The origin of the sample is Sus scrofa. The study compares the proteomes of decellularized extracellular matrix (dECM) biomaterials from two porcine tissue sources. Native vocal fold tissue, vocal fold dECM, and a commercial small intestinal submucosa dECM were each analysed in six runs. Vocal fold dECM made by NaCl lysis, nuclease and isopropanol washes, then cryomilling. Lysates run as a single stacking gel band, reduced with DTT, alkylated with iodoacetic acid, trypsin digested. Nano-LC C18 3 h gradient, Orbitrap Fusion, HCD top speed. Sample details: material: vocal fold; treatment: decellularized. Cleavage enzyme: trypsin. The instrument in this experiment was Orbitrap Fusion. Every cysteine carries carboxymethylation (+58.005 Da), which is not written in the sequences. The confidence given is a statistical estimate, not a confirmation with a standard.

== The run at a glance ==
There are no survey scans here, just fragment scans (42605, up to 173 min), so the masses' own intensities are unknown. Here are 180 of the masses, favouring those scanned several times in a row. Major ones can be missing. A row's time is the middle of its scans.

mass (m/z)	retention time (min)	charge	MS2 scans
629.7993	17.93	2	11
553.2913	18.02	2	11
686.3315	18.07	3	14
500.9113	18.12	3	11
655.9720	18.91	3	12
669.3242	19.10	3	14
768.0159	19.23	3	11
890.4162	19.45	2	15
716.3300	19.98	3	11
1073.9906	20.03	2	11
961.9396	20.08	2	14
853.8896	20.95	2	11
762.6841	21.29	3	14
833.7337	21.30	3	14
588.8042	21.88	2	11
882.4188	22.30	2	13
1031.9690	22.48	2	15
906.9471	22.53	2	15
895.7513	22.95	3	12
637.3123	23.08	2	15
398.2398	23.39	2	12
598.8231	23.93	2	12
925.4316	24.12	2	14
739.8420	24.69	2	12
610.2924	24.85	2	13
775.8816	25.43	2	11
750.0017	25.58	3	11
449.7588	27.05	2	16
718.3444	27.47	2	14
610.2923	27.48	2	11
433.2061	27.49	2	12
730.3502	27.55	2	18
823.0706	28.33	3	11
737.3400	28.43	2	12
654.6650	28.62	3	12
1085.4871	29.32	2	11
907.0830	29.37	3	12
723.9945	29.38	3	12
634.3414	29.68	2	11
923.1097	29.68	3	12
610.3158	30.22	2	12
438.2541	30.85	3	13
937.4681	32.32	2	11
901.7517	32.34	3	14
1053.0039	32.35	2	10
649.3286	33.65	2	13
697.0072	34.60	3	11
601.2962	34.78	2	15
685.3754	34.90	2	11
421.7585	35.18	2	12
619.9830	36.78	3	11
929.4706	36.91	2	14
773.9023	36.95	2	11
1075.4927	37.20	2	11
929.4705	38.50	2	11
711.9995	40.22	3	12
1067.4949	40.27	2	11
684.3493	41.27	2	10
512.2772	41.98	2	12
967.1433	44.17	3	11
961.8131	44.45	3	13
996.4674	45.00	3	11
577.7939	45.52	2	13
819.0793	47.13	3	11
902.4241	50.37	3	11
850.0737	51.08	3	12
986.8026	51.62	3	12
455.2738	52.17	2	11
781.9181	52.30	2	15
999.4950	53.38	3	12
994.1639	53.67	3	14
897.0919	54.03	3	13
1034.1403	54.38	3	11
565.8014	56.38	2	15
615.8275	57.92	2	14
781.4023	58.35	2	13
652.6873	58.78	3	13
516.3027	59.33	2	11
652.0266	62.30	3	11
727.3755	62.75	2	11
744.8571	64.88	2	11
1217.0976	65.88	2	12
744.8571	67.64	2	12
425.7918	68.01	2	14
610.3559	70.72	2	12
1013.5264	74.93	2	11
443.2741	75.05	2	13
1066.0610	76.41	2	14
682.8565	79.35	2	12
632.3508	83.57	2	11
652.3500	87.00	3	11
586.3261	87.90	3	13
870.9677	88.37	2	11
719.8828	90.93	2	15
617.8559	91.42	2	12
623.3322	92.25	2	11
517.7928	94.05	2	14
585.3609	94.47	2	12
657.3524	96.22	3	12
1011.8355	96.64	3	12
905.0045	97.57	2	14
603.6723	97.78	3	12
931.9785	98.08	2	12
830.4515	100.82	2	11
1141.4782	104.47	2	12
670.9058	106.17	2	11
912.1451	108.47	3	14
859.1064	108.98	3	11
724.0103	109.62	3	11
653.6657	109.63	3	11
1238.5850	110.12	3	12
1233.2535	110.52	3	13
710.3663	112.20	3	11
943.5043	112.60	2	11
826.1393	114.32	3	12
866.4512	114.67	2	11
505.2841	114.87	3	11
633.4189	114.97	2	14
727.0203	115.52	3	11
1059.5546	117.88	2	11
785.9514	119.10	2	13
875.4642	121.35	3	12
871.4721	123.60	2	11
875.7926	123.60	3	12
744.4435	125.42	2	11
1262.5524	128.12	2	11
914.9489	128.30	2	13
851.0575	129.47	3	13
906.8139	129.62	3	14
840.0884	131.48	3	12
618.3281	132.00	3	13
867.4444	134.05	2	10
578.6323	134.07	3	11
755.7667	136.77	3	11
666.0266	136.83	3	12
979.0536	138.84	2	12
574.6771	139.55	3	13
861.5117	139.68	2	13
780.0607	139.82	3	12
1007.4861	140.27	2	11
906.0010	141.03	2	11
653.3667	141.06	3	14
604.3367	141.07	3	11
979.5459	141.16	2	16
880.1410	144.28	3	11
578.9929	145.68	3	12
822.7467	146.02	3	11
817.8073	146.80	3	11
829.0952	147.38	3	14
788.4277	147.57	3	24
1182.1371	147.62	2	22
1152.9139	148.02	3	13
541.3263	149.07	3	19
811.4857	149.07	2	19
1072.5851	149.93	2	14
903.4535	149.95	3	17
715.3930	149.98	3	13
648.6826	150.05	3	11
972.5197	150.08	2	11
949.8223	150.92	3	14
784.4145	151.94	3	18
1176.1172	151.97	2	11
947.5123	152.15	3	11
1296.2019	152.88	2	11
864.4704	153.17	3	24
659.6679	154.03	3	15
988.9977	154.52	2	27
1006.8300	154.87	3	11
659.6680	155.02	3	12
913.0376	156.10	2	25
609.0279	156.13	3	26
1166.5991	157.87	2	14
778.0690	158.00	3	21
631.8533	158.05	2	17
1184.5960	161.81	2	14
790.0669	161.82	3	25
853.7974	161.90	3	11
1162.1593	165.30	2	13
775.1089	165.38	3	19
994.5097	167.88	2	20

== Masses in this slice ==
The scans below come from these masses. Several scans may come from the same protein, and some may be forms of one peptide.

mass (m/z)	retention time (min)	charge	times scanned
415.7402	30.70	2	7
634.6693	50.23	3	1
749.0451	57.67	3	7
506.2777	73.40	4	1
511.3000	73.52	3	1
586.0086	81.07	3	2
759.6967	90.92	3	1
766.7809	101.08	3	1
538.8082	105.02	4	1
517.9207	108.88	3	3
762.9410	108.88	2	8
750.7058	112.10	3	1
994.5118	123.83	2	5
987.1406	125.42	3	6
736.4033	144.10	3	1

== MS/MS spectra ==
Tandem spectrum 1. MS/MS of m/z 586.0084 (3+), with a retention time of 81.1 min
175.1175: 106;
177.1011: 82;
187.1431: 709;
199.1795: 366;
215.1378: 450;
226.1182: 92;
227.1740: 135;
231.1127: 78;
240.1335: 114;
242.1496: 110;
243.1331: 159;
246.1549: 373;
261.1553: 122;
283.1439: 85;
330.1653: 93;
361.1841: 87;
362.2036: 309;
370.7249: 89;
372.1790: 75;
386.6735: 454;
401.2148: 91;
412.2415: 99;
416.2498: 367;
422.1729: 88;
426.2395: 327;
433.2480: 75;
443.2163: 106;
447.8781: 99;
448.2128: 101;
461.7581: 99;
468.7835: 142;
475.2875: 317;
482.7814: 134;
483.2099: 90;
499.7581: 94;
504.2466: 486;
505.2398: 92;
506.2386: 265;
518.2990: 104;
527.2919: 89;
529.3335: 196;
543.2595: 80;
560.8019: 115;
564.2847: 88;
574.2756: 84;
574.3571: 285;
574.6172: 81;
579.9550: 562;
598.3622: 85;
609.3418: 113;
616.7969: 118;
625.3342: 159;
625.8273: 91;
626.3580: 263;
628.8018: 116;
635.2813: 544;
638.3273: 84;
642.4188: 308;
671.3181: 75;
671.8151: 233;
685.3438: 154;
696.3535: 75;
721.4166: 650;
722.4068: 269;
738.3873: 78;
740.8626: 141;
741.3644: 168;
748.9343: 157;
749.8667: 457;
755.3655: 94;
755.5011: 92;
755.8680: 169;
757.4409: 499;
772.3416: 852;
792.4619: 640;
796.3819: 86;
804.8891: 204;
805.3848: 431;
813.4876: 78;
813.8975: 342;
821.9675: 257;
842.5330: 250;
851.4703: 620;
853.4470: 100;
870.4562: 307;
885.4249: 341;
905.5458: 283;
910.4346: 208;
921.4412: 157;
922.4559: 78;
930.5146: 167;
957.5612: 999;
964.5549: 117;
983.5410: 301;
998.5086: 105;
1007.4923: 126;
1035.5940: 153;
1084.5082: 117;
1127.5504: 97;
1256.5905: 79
Proposed peptides:
#1 LEQRVPQIAFVITGGK [99%]
Protein: Collagen alpha-3(VI) chain (COL6A3, A0A8D0XST9)
Identified fragments:
y7: 721.42
y8: 792.46
b7: 851.47
y14(2+): 757.44
a2: 215.14
b7(2+): 426.24
y5: 475.29
y4: 362.20
y6: 574.36
y9: 905.55
b5: 626.36
y15(2+): 821.97
b2: 243.13
y14-NH3(2+): 748.93
b9: 1035.59
b8(2+): 482.78
y3: 261.16
b8: 964.55
b5-NH3: 609.34
b9(2+): 518.30
b4: 527.29
a5: 598.36
Looks chimeric with: KQELEEILHEMEAR/3 at m/z 585.63, with y1 175.12, y2 246.15, y4 506.24, y5 635.28, y6 772.34, b7 870.46, y7 885.42, b8 983.54, y8 998.51, y9 1127.55, y10 1256.59

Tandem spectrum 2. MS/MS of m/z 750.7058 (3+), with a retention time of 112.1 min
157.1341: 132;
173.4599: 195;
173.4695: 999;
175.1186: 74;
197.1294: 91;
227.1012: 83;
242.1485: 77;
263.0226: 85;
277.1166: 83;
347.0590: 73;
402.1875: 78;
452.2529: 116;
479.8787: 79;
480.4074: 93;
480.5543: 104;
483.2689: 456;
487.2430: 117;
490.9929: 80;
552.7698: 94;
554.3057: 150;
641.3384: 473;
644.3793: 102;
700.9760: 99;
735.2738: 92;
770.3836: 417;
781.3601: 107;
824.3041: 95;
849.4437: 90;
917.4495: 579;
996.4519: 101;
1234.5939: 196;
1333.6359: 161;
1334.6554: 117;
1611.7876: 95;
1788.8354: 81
Proposed peptides:
#1 ALGSAIDYTVENVFESAPNPR [90%]
Protein: Collagen alpha-3(VI) chain (COL6A3, A0A8D0XST9)
Identified fragments:
y8: 917.45
y6: 641.34
y4: 483.27
y7: 770.38
b12: 1234.59
y5: 554.31
a2: 157.13
internal FE: 277.12
b3: 242.15
y1: 175.12

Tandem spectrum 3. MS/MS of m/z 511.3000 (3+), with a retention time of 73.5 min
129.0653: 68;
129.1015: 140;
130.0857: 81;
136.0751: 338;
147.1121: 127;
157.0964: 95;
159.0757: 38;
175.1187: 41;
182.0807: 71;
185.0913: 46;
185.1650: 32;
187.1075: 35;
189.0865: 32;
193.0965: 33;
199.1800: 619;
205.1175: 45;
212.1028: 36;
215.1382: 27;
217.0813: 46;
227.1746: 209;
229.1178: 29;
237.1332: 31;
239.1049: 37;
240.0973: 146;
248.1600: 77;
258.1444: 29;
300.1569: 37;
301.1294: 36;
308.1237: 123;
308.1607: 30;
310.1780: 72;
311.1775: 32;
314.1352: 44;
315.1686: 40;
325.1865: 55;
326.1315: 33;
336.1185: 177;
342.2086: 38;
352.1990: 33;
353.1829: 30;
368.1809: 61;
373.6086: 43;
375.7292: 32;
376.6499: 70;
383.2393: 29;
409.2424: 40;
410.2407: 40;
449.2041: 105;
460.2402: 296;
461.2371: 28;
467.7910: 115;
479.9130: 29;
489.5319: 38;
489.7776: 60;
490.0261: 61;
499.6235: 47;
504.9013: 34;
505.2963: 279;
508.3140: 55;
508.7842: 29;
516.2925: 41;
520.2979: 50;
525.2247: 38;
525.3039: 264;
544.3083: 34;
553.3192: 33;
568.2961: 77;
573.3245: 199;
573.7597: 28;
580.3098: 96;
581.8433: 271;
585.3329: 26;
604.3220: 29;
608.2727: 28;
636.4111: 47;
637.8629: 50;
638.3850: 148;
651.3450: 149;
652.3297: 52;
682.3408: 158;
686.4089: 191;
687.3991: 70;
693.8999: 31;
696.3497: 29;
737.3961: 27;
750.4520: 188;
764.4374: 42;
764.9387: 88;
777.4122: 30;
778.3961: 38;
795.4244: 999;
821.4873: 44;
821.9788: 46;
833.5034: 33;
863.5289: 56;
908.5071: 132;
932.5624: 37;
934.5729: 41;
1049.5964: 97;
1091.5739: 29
Proposed peptides:
#1 QQIIDAINKVVYK [99%]
Protein: Collagen alpha-3(VI) chain (COL6A3, A0A8D0XST9)
Identified fragments:
imm(Y): 136.08
prec-H2O(3+): 505.30
y10(2+): 581.84
y9(2+): 525.30
y10-NH3(2+): 573.32
y6: 750.45
b6-H2O: 651.35
y11(2+): 638.39
b2-NH3: 240.10
y1-H2O: 129.10
y1: 147.11
y8(2+): 467.79
y9: 1049.60
b5-H2O: 580.31
y1-NH3: 130.09
y2: 310.18
y7: 863.53
y4: 508.31
b6-NH3: 652.33
y5: 636.41
b7-H2O: 764.44
y9-H2O(2+): 516.29
y8: 934.57
y3: 409.24
a3: 342.21
internal IDA: 300.16
b3-H2O: 352.20
b10-H2O(2+): 553.32
y6(2+): 375.73
y12-NH3(2+): 693.90
b3-NH3: 353.18

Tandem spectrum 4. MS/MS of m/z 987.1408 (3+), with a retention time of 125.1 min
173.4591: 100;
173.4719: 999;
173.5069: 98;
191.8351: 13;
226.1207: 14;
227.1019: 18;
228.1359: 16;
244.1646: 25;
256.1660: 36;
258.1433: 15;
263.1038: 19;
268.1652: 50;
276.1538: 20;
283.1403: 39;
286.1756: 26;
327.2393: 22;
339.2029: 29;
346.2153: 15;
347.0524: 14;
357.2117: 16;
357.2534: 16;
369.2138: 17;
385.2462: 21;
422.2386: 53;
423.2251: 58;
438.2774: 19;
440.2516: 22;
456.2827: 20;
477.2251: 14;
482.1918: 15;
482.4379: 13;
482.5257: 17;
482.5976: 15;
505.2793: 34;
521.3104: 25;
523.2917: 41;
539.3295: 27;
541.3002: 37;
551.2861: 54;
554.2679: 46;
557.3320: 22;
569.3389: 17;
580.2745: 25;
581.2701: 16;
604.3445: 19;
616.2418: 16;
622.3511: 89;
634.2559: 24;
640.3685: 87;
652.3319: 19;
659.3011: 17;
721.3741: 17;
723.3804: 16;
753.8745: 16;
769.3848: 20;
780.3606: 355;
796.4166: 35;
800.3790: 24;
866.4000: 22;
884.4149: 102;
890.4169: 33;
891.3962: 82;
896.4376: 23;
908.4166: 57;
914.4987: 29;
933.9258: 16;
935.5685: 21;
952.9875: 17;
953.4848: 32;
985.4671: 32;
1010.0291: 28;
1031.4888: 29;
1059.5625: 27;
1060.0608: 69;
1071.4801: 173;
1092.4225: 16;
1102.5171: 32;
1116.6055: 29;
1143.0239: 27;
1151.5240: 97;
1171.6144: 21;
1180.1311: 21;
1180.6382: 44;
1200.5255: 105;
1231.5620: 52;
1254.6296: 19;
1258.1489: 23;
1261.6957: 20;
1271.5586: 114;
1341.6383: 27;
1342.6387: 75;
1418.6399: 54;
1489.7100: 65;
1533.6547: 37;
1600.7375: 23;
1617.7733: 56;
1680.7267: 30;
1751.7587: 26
Proposed peptides:
#1 VSVVATTPAGPVEAFDFAEYQPEMFEK [99%]
Protein: Collagen alpha-3(VI) chain (COL6A3, A0A8D0XST9)
Identified fragments:
y6: 780.36
y8: 1071.48
y10: 1271.56
y9: 1200.53
y20(2+): 1151.52
b7-H2O: 640.37
y7-NH3: 891.40
y3: 423.23
y7: 908.42
internal PAGPVE: 551.29
y11: 1418.64
internal PAGPV: 422.24
b3-H2O: 268.17
y4: 554.27
y12: 1533.65
y7-H2O: 890.42
y13: 1680.73
b6-H2O: 539.33
y20-NH3(2+): 1143.02
b3: 286.18
y14: 1751.76
internal PEMFE: 634.26
b6: 557.33
b4: 385.25
b5: 456.28
b14-H2O: 1261.70
y2: 276.15
b5-H2O: 438.28
internal PVEAFD: 659.30
internal SVVA: 357.21
y2-H2O: 258.14
internal PAG: 226.12

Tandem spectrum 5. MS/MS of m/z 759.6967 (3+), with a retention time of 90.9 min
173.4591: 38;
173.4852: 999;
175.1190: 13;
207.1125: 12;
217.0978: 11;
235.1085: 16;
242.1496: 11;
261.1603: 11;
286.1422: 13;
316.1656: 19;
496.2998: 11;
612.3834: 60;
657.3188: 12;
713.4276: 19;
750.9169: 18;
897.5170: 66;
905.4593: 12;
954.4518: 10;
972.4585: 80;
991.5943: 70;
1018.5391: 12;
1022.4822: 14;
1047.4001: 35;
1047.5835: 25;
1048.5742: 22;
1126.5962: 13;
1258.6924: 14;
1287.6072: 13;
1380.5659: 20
Proposed peptides:
#1 FSVPFQHFCGGDPSTPIQVR [90%]
Protein: Copine-1 (CPNE1, A0A8D1B0L8)
Identified fragments:
y17(2+): 972.46
y8: 897.52
y5: 612.38
b12: 1380.57
b3-H2O: 316.17
y6: 713.43
b2: 235.11
internal PST: 286.14
y12: 1287.61
y11: 1126.60
y1: 175.12
internal PFQHF: 657.32
a2: 207.11
b2-H2O: 217.10

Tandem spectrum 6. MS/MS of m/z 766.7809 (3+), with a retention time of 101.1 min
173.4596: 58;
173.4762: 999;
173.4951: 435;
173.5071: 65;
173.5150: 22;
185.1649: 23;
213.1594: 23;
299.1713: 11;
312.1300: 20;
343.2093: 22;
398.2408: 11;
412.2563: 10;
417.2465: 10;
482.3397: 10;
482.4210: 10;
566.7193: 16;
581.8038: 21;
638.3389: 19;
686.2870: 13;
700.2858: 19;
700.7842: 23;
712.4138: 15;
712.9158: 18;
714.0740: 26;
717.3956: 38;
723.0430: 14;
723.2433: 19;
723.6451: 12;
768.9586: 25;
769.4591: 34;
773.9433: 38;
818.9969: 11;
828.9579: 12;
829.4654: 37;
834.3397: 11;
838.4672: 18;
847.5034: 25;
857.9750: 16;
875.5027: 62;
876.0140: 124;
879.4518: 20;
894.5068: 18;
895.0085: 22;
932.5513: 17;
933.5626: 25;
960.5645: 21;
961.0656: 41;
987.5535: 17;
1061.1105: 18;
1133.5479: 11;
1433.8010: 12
Proposed peptides:
#1 VLINALQIN(deam)NTAVGHALVLPAR [40%]
#2 VLINALQINN(deam)TAVGHALVLPAR [35%]
Protein: Collagen alpha-3(VI) chain (COL6A3, A0A8D0XST9), if the peptide is right
Identified fragments for the first candidate:
y14(2+): 717.40
y15(2+): 773.94
y9: 933.56
b2: 213.16
a2: 185.16
y3: 343.21
y17(2+) M+1: 895.01
y17(2+): 894.51
y16-H2O(2+): 828.96

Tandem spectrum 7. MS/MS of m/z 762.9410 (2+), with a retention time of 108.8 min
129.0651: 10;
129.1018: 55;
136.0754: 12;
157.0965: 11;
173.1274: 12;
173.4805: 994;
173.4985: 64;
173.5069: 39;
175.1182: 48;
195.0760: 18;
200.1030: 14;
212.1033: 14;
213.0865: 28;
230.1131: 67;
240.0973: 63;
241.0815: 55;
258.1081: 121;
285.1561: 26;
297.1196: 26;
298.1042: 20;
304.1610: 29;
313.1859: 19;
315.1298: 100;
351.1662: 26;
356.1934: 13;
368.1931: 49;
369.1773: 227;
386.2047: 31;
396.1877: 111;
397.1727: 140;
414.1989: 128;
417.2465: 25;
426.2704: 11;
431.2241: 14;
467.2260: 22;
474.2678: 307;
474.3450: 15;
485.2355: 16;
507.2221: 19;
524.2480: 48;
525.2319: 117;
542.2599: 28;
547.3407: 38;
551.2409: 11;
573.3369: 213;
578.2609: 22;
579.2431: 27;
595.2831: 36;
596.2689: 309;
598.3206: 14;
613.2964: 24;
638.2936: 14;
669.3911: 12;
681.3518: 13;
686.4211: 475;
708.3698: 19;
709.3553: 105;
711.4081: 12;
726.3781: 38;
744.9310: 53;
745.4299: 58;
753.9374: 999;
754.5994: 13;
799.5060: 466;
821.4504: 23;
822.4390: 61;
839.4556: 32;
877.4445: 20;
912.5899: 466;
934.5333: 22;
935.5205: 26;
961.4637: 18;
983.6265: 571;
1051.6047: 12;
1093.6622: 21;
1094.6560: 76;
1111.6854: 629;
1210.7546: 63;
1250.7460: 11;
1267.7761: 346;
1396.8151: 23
Proposed peptides:
#1 QEGVQALILVGLER [99%]
Protein: Collagen alpha-3(VI) chain (COL6A3, A0A8D0XST9)
Identified fragments:
prec-H2O(2+): 753.94
y10: 1111.69
y9: 983.63
y6: 686.42
y7: 799.51
y8: 912.59
y12: 1267.78
b6-NH3: 596.27
y4: 474.27
y5: 573.34
b4-NH3: 397.17
b4: 414.20
b2: 258.11
b5-NH3: 525.23
b4-H2O: 396.19
b7-NH3: 709.36
b3: 315.13
y10-NH3: 1094.66
a2: 230.11
b2-H2O: 240.10
y11: 1210.75
b8-NH3: 822.44
internal GV-CO: 129.10
b2-NH3: 241.08
b5-H2O: 524.25
y1: 175.12
b7: 726.38
y10-H2O(2+): 547.34
b6-H2O: 595.28
b8: 839.46
a4: 386.20
y2: 304.16
b5: 542.26
internal GVQ: 285.16
b9-NH3: 935.52
b3-H2O: 297.12
y3: 417.25
b6: 613.30
y13: 1396.82
b8-H2O: 821.45
b9-H2O: 934.53
b3-NH3: 298.10
internal QAL: 313.19
b7-H2O: 708.37
internal QA: 200.10
internal GVQA: 356.19
y6-NH3: 669.39
internal QALI: 426.27
y12-NH3: 1250.75
internal GV: 157.10

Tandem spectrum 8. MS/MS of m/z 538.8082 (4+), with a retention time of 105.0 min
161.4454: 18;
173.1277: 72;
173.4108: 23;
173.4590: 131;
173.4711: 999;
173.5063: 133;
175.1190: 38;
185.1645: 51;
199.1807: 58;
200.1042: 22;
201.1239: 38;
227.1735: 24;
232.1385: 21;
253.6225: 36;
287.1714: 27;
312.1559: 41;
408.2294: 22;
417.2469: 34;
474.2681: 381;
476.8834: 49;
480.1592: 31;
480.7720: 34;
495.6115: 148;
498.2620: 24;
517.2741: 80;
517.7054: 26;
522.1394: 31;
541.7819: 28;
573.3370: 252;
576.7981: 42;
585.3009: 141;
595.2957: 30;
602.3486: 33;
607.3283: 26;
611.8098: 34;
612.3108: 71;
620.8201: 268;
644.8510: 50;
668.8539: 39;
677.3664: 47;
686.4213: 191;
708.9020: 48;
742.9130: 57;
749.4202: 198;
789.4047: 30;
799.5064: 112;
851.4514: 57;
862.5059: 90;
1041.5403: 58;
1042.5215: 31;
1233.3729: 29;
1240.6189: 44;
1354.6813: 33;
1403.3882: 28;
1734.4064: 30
Relative to scan 7, the neutral mass is about 627.34 Da heavier. The peaks in common include scan 7's y1, y3, y4, y5, y6 and y7. Moved by the same mass: that scan's b4 to 1041.54 (b10 here).
Proposed peptides:
#1 ASEALRQEGVQALILVGLER [90%]
Protein: Collagen alpha-3(VI) chain (COL6A3, A0A8D0XST9)
Identified fragments:
y4: 474.27
b12(2+): 620.82
y5: 573.34
y6: 686.42
b11(2+): 585.30
y7: 799.51
b12-NH3(2+): 612.31
b10: 1041.54
b13(2+): 677.37
b13-NH3(2+): 668.85
y1: 175.12
b12-H2O(2+): 611.81
y3: 417.25
y5(2+): 287.17

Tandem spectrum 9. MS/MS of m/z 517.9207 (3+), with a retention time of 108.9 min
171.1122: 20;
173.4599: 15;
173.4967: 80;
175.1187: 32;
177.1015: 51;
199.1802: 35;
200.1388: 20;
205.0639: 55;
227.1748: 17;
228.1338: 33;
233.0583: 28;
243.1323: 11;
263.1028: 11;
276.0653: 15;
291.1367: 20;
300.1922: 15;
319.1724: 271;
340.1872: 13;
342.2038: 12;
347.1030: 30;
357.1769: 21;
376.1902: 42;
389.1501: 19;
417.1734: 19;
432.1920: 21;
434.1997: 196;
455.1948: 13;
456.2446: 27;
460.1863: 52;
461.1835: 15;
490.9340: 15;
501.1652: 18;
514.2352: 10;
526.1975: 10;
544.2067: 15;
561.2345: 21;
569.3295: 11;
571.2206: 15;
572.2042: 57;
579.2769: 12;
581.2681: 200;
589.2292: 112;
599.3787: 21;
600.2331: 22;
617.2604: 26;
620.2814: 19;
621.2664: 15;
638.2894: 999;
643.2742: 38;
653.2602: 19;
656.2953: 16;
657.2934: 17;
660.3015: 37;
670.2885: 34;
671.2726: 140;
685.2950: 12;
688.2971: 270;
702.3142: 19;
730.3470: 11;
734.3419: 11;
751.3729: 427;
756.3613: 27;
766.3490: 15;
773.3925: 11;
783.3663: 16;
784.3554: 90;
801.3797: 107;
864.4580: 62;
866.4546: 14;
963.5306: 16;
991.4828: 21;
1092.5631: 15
Proposed peptides:
#1 ACNLEVILGFDGSR [99%]
Protein: Collagen alpha-3(VI) chain (COL6A3, A0A8D0XST9)
Identified fragments:
y6: 638.29
y7: 751.37
y3: 319.17
b6: 688.30
y5: 581.27
y4: 434.20
b6-NH3: 671.27
b5: 589.23
b7: 801.38
b7-NH3: 784.36
y8: 864.46
b5-NH3: 572.20
a2: 205.06
b4: 460.19
y7(2+): 376.19
a6: 660.30
internal IL-CO: 199.18
b6-H2O: 670.29
internal NL: 228.13
y1: 175.12
b3: 347.10
b2: 233.06
internal NLEV: 456.24
internal NLE: 357.18
a4: 432.19
a5: 561.23
internal NL-CO: 200.14
y5(2+): 291.14
internal LG: 171.11
internal CNL: 389.15
y4-NH3: 417.17
y6-H2O: 620.28
internal IL: 227.17
y9: 963.53
b7-H2O: 783.37
internal CN: 276.07
y6-NH3: 621.27
b5-H2O: 571.22
y10: 1092.56
internal LEV: 342.20
y7-NH3: 734.34
internal FD: 263.10
internal LE: 243.13

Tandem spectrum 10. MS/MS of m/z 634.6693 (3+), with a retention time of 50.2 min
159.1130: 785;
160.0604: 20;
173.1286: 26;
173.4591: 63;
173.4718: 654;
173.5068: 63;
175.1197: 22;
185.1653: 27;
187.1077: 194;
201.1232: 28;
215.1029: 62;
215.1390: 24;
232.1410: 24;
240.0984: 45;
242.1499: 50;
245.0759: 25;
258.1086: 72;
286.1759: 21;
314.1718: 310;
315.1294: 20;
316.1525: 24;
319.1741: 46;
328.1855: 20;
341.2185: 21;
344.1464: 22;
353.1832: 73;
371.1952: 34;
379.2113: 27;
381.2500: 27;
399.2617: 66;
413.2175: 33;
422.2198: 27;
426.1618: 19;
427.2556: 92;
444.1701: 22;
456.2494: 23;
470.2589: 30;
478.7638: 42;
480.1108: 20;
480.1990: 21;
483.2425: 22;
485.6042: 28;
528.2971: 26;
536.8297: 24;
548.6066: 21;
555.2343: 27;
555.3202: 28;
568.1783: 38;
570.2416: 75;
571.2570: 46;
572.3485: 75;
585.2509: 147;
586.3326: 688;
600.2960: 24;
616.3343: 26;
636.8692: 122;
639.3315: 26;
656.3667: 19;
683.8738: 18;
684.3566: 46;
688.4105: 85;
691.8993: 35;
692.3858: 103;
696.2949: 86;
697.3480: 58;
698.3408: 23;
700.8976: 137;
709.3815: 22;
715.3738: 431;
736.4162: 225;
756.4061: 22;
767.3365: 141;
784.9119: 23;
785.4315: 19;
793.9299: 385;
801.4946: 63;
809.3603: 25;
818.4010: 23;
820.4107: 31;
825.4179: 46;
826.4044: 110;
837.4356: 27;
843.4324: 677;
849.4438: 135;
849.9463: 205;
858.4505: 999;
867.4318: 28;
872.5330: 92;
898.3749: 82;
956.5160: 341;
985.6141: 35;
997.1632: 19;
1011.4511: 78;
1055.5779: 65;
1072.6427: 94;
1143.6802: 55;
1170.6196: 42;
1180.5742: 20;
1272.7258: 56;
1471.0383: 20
Proposed peptides:
#1 SVEDAQEASLALTQRGVK [99%]
Protein: Collagen alpha-3(VI) chain (COL6A3, A0A8D0XST9)
Identified fragments:
y16(2+): 858.45
a2: 159.11
y15(2+): 793.93
y14(2+): 736.42
y16-NH3(2+): 849.95
b2: 187.11
y13(2+): 700.90
y16-H2O(2+): 849.44
y12(2+): 636.87
y13-NH3(2+): 692.39
y10: 1072.64
y8: 872.53
y6: 688.41
y11(2+): 572.35
internal QE: 258.11
internal LALT: 399.26
y7: 801.49
y12: 1272.73
y11: 1143.68
internal QE-H2O: 240.10
y9: 985.61
y13-H2O(2+): 691.90
internal SL: 201.12
internal SL-CO: 173.13
internal ED: 245.08
b3: 316.15
internal LT: 215.14
y10(2+): 536.83
internal VED: 344.15
internal EDAQ: 444.17
y3-NH3: 286.18
internal DAQ: 315.13

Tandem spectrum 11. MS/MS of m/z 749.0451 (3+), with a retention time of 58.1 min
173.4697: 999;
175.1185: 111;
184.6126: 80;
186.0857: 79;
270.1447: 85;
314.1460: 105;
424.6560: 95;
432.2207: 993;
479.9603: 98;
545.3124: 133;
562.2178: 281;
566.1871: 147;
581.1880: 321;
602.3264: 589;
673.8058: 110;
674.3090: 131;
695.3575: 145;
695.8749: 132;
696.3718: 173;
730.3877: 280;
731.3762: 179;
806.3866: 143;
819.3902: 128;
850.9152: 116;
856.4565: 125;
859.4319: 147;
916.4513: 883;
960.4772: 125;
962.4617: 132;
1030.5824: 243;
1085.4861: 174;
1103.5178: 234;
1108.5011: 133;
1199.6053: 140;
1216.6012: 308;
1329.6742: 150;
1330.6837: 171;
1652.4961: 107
Proposed peptides:
#1 GAQGPP(ox)GPTGPP(ox)GLIGEQGIP(ox)GSR [30%]
Protein: Collagen alpha-3(VI) chain (COL6A3, A0A8D0XST9), if the peptide is right
Identified fragments:
y4: 432.22
y9: 916.45
y6: 602.33
b14: 1216.60
y7: 730.39
b13: 1103.52
y14-H2O(2+): 696.37
b15 M+1: 1330.68
b15: 1329.67
y8: 859.43
y5: 545.31
y1: 175.12
b4: 314.15

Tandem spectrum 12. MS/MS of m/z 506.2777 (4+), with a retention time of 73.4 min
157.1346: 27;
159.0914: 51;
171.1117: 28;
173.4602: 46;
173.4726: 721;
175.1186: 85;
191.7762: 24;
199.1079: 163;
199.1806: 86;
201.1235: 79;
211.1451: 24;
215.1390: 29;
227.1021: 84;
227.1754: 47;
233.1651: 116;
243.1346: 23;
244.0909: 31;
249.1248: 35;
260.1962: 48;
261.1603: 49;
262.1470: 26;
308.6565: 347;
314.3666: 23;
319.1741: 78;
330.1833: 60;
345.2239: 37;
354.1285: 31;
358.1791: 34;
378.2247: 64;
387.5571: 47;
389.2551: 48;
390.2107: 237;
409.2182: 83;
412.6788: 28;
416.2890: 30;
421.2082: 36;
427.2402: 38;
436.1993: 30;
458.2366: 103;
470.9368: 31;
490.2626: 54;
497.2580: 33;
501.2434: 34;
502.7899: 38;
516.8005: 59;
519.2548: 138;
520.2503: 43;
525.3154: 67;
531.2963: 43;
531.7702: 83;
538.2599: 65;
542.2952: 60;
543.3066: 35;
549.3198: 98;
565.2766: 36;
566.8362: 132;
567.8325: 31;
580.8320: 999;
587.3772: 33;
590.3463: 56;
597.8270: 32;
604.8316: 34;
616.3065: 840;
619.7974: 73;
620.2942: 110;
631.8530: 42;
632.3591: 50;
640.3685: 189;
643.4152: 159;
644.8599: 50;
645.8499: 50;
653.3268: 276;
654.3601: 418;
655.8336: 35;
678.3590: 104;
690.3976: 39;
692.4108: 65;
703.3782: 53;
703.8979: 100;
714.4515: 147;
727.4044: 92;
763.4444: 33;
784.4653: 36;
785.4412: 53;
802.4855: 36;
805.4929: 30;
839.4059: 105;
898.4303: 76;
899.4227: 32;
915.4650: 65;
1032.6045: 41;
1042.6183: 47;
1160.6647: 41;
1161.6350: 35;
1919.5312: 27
Proposed peptides:
#1 VGLEHLRLNQFVPEAGSR [99%]
Protein: Collagen alpha-3(VI) chain (COL6A3, A0A8D0XST9)
Identified fragments:
b10(2+): 580.83
y6: 616.31
b11(2+): 654.36
y6(2+): 308.66
y4: 390.21
internal PE-CO: 199.11
y5: 519.25
y12-H2O(2+): 678.36
b12(2+): 703.90
y1: 175.12
internal PE: 227.10
y3: 319.17
b9(2+): 516.80
b11-NH3(2+): 645.85
b10(3+): 387.56
b9: 1032.60
b10: 1160.66
y5-H2O: 501.24
internal LE-CO: 215.14
internal GL: 171.11
y2: 262.15
internal LE: 243.13
Looks chimeric with: LLIHQSLAGGIIGVK/3 at m/z 506.98, with b2 227.18, y4 416.29, y7 643.42, b6 692.41, y8 714.45, b7 805.49

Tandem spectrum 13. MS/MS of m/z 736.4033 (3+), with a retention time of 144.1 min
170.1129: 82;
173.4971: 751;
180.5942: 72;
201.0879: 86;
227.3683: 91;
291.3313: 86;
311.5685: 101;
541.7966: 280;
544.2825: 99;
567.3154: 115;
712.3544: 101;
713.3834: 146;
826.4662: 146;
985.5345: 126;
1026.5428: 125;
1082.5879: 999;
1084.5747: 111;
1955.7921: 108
Proposed peptides:
#1 EALAQTVLAEVPTQLVSYFK [90%]
Protein: Copine-1 (CPNE1, A0A8D1B0L8)
Identified fragments:
y9: 1082.59
y9(2+): 541.80
b8: 826.47
b7: 713.38
y8: 985.53
b10: 1026.54
y4: 544.28
b2: 201.09

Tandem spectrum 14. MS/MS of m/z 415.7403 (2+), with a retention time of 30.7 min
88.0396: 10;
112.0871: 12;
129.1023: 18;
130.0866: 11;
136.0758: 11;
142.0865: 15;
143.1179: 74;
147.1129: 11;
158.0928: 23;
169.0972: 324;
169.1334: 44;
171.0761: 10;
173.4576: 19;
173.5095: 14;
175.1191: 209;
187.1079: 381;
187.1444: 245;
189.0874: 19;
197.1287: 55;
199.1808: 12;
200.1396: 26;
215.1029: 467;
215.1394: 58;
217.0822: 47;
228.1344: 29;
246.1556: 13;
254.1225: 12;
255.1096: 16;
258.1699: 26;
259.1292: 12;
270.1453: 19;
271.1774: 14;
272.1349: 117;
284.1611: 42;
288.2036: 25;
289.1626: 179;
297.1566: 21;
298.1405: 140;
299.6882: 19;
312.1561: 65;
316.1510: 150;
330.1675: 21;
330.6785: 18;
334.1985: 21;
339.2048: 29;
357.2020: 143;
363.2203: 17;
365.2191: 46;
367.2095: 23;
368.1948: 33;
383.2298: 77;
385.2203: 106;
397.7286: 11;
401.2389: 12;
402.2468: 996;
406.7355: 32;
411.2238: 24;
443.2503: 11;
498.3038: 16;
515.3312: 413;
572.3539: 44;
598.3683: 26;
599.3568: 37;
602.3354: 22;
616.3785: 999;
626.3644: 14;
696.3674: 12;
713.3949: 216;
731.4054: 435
Proposed peptides:
#1 VDTILNR [99%]
Protein: Collagen alpha-3(VI) chain (COL6A3, A0A8D0XST9)
Identified fragments:
y5: 616.38
y3: 402.25
b2: 215.10
y6: 731.41
y4: 515.33
a2: 187.11
internal TI-CO: 187.14
y6-H2O: 713.39
y1: 175.12
y2: 289.16
b3: 316.15
y6-H2O(2+): 357.20
b3-H2O: 298.14
y2-NH3: 272.13
y3-NH3: 385.22
internal DTI-H2O: 312.16
internal TI: 215.14
internal TI-H2O: 197.13
internal DT: 217.08
y5-NH3: 599.36
prec-H2O(2+): 406.74
internal LN: 228.13
y4(2+): 258.17
internal LN-CO: 200.14
y5-H2O: 598.37
b4-H2O: 411.22
y1-NH3: 158.09
internal DTI: 330.17
y5-H2O(2+): 299.69
internal DT-CO: 189.09
y4-NH3: 498.30
imm(R-NH3): 112.09
internal DTIL: 443.25
imm(D): 88.04

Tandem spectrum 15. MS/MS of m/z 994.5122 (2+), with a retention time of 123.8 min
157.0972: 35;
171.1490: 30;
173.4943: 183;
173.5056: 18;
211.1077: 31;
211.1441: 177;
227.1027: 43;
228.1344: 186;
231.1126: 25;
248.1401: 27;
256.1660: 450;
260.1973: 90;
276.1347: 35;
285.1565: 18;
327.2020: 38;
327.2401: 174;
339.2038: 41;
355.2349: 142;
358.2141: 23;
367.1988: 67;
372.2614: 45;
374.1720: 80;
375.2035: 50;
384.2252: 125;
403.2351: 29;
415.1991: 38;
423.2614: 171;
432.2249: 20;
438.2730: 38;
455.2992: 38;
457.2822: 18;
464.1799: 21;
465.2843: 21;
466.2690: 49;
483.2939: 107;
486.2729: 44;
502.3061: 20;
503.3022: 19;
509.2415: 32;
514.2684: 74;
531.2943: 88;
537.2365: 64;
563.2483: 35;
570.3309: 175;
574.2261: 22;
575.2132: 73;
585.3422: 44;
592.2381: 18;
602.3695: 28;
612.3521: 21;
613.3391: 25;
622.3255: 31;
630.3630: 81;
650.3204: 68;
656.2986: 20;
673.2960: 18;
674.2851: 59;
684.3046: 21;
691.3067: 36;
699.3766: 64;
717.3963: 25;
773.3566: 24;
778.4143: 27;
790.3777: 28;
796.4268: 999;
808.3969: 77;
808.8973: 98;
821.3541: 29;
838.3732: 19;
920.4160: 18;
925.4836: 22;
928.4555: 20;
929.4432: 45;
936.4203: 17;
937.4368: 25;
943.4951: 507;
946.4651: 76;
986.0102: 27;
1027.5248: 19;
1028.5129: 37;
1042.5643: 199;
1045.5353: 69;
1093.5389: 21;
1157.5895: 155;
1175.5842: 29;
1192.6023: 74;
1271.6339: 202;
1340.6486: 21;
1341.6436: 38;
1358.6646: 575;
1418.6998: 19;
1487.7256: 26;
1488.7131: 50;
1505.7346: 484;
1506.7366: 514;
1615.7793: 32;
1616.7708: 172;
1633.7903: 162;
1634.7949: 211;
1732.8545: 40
Proposed peptides:
#1 VGVVQFSNDVFPEFYLK [99%]
Protein: Collagen alpha-3(VI) chain (COL6A3, A0A8D0XST9)
Identified fragments:
y6: 796.43
y11: 1358.66
y12 M+1: 1506.74
y7: 943.50
y12: 1505.73
b3: 256.17
y13 M+1: 1634.79
y10: 1271.63
y8: 1042.56
internal VQ: 228.13
y4: 570.33
a4: 327.24
y13-NH3: 1616.77
y3: 423.26
y13: 1633.79
y9: 1157.59
b4: 355.23
internal GVVQ: 384.23
b5: 483.29
y13-H2O(2+) M+1: 808.90
y2: 260.20
b6: 630.36
internal FPE: 374.17
y13-H2O(2+): 808.40
b9: 946.47
b11: 1192.60
b10: 1045.54
internal PEFYL: 650.32
y5: 699.38
internal PEFY: 537.24
internal VQF: 375.20
y12-NH3: 1488.71
b5-NH3: 466.27
b9-NH3: 929.44
internal PE: 227.10
y14: 1732.85
internal VVQ: 327.20
a5: 455.30
y11-NH3: 1341.64
b10-NH3: 1028.51
internal QF: 276.13
b2: 157.10
y13-H2O: 1615.78
b11-NH3: 1175.58
a6: 602.37
internal QF-CO: 248.14
prec-NH3(2+): 986.01
y6-H2O: 778.41
y12-H2O: 1487.73
b7: 717.40
b6-NH3: 613.34
y7-H2O: 925.48
b5-H2O: 465.28
internal FSND: 464.18
y11-H2O: 1340.65
b6-H2O: 612.35
b9-H2O: 928.46
b10-H2O: 1027.52
b13: 1418.70

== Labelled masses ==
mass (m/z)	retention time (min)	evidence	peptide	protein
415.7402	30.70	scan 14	VDTILNR	COL6A3
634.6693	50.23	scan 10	SVEDAQEASLALTQRGVK	COL6A3
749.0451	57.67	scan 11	GAQGPP(ox)GPTGPP(ox)GLIGEQGIP(ox)GSR (only a guess)	COL6A3, if the peptide is right
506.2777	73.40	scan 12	VGLEHLRLNQFVPEAGSR	COL6A3
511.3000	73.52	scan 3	QQIIDAINKVVYK	COL6A3
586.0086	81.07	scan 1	LEQRVPQIAFVITGGK	COL6A3
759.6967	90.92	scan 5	FSVPFQHFCGGDPSTPIQVR	CPNE1
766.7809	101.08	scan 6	VLINALQIN(deam)NTAVGHALVLPAR (only a guess)	COL6A3, if the peptide is right
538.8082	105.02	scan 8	ASEALRQEGVQALILVGLER	COL6A3
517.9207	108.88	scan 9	ACNLEVILGFDGSR	COL6A3
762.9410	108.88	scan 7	QEGVQALILVGLER	COL6A3
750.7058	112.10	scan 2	ALGSAIDYTVENVFESAPNPR	COL6A3
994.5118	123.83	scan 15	VGVVQFSNDVFPEFYLK	COL6A3
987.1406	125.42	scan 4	VSVVATTPAGPVEAFDFAEYQPEMFEK	COL6A3
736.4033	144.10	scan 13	EALAQTVLAEVPTQLVSYFK	CPNE1

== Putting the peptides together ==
- Scans 1, 2, 3, 4, 7, 8, 9, 10, 12, 14 and 15: 11 peptides of Collagen alpha-3(VI) chain (COL6A3, A0A8D0XST9). These scans cover residues 1474-1490, 1699-1711, 1720-1771, 1833-1846, 1861-1867, 1886-1912, 1964-1983 and 2713-2733 of its 3191 residues. Scans 6 and 11 may belong here too.
- Scans 5 and 13: 2 peptides of Copine-1 (CPNE1, A0A8D1B0L8). These scans cover residues 791-810 and 1094-1113 of its 1136 residues.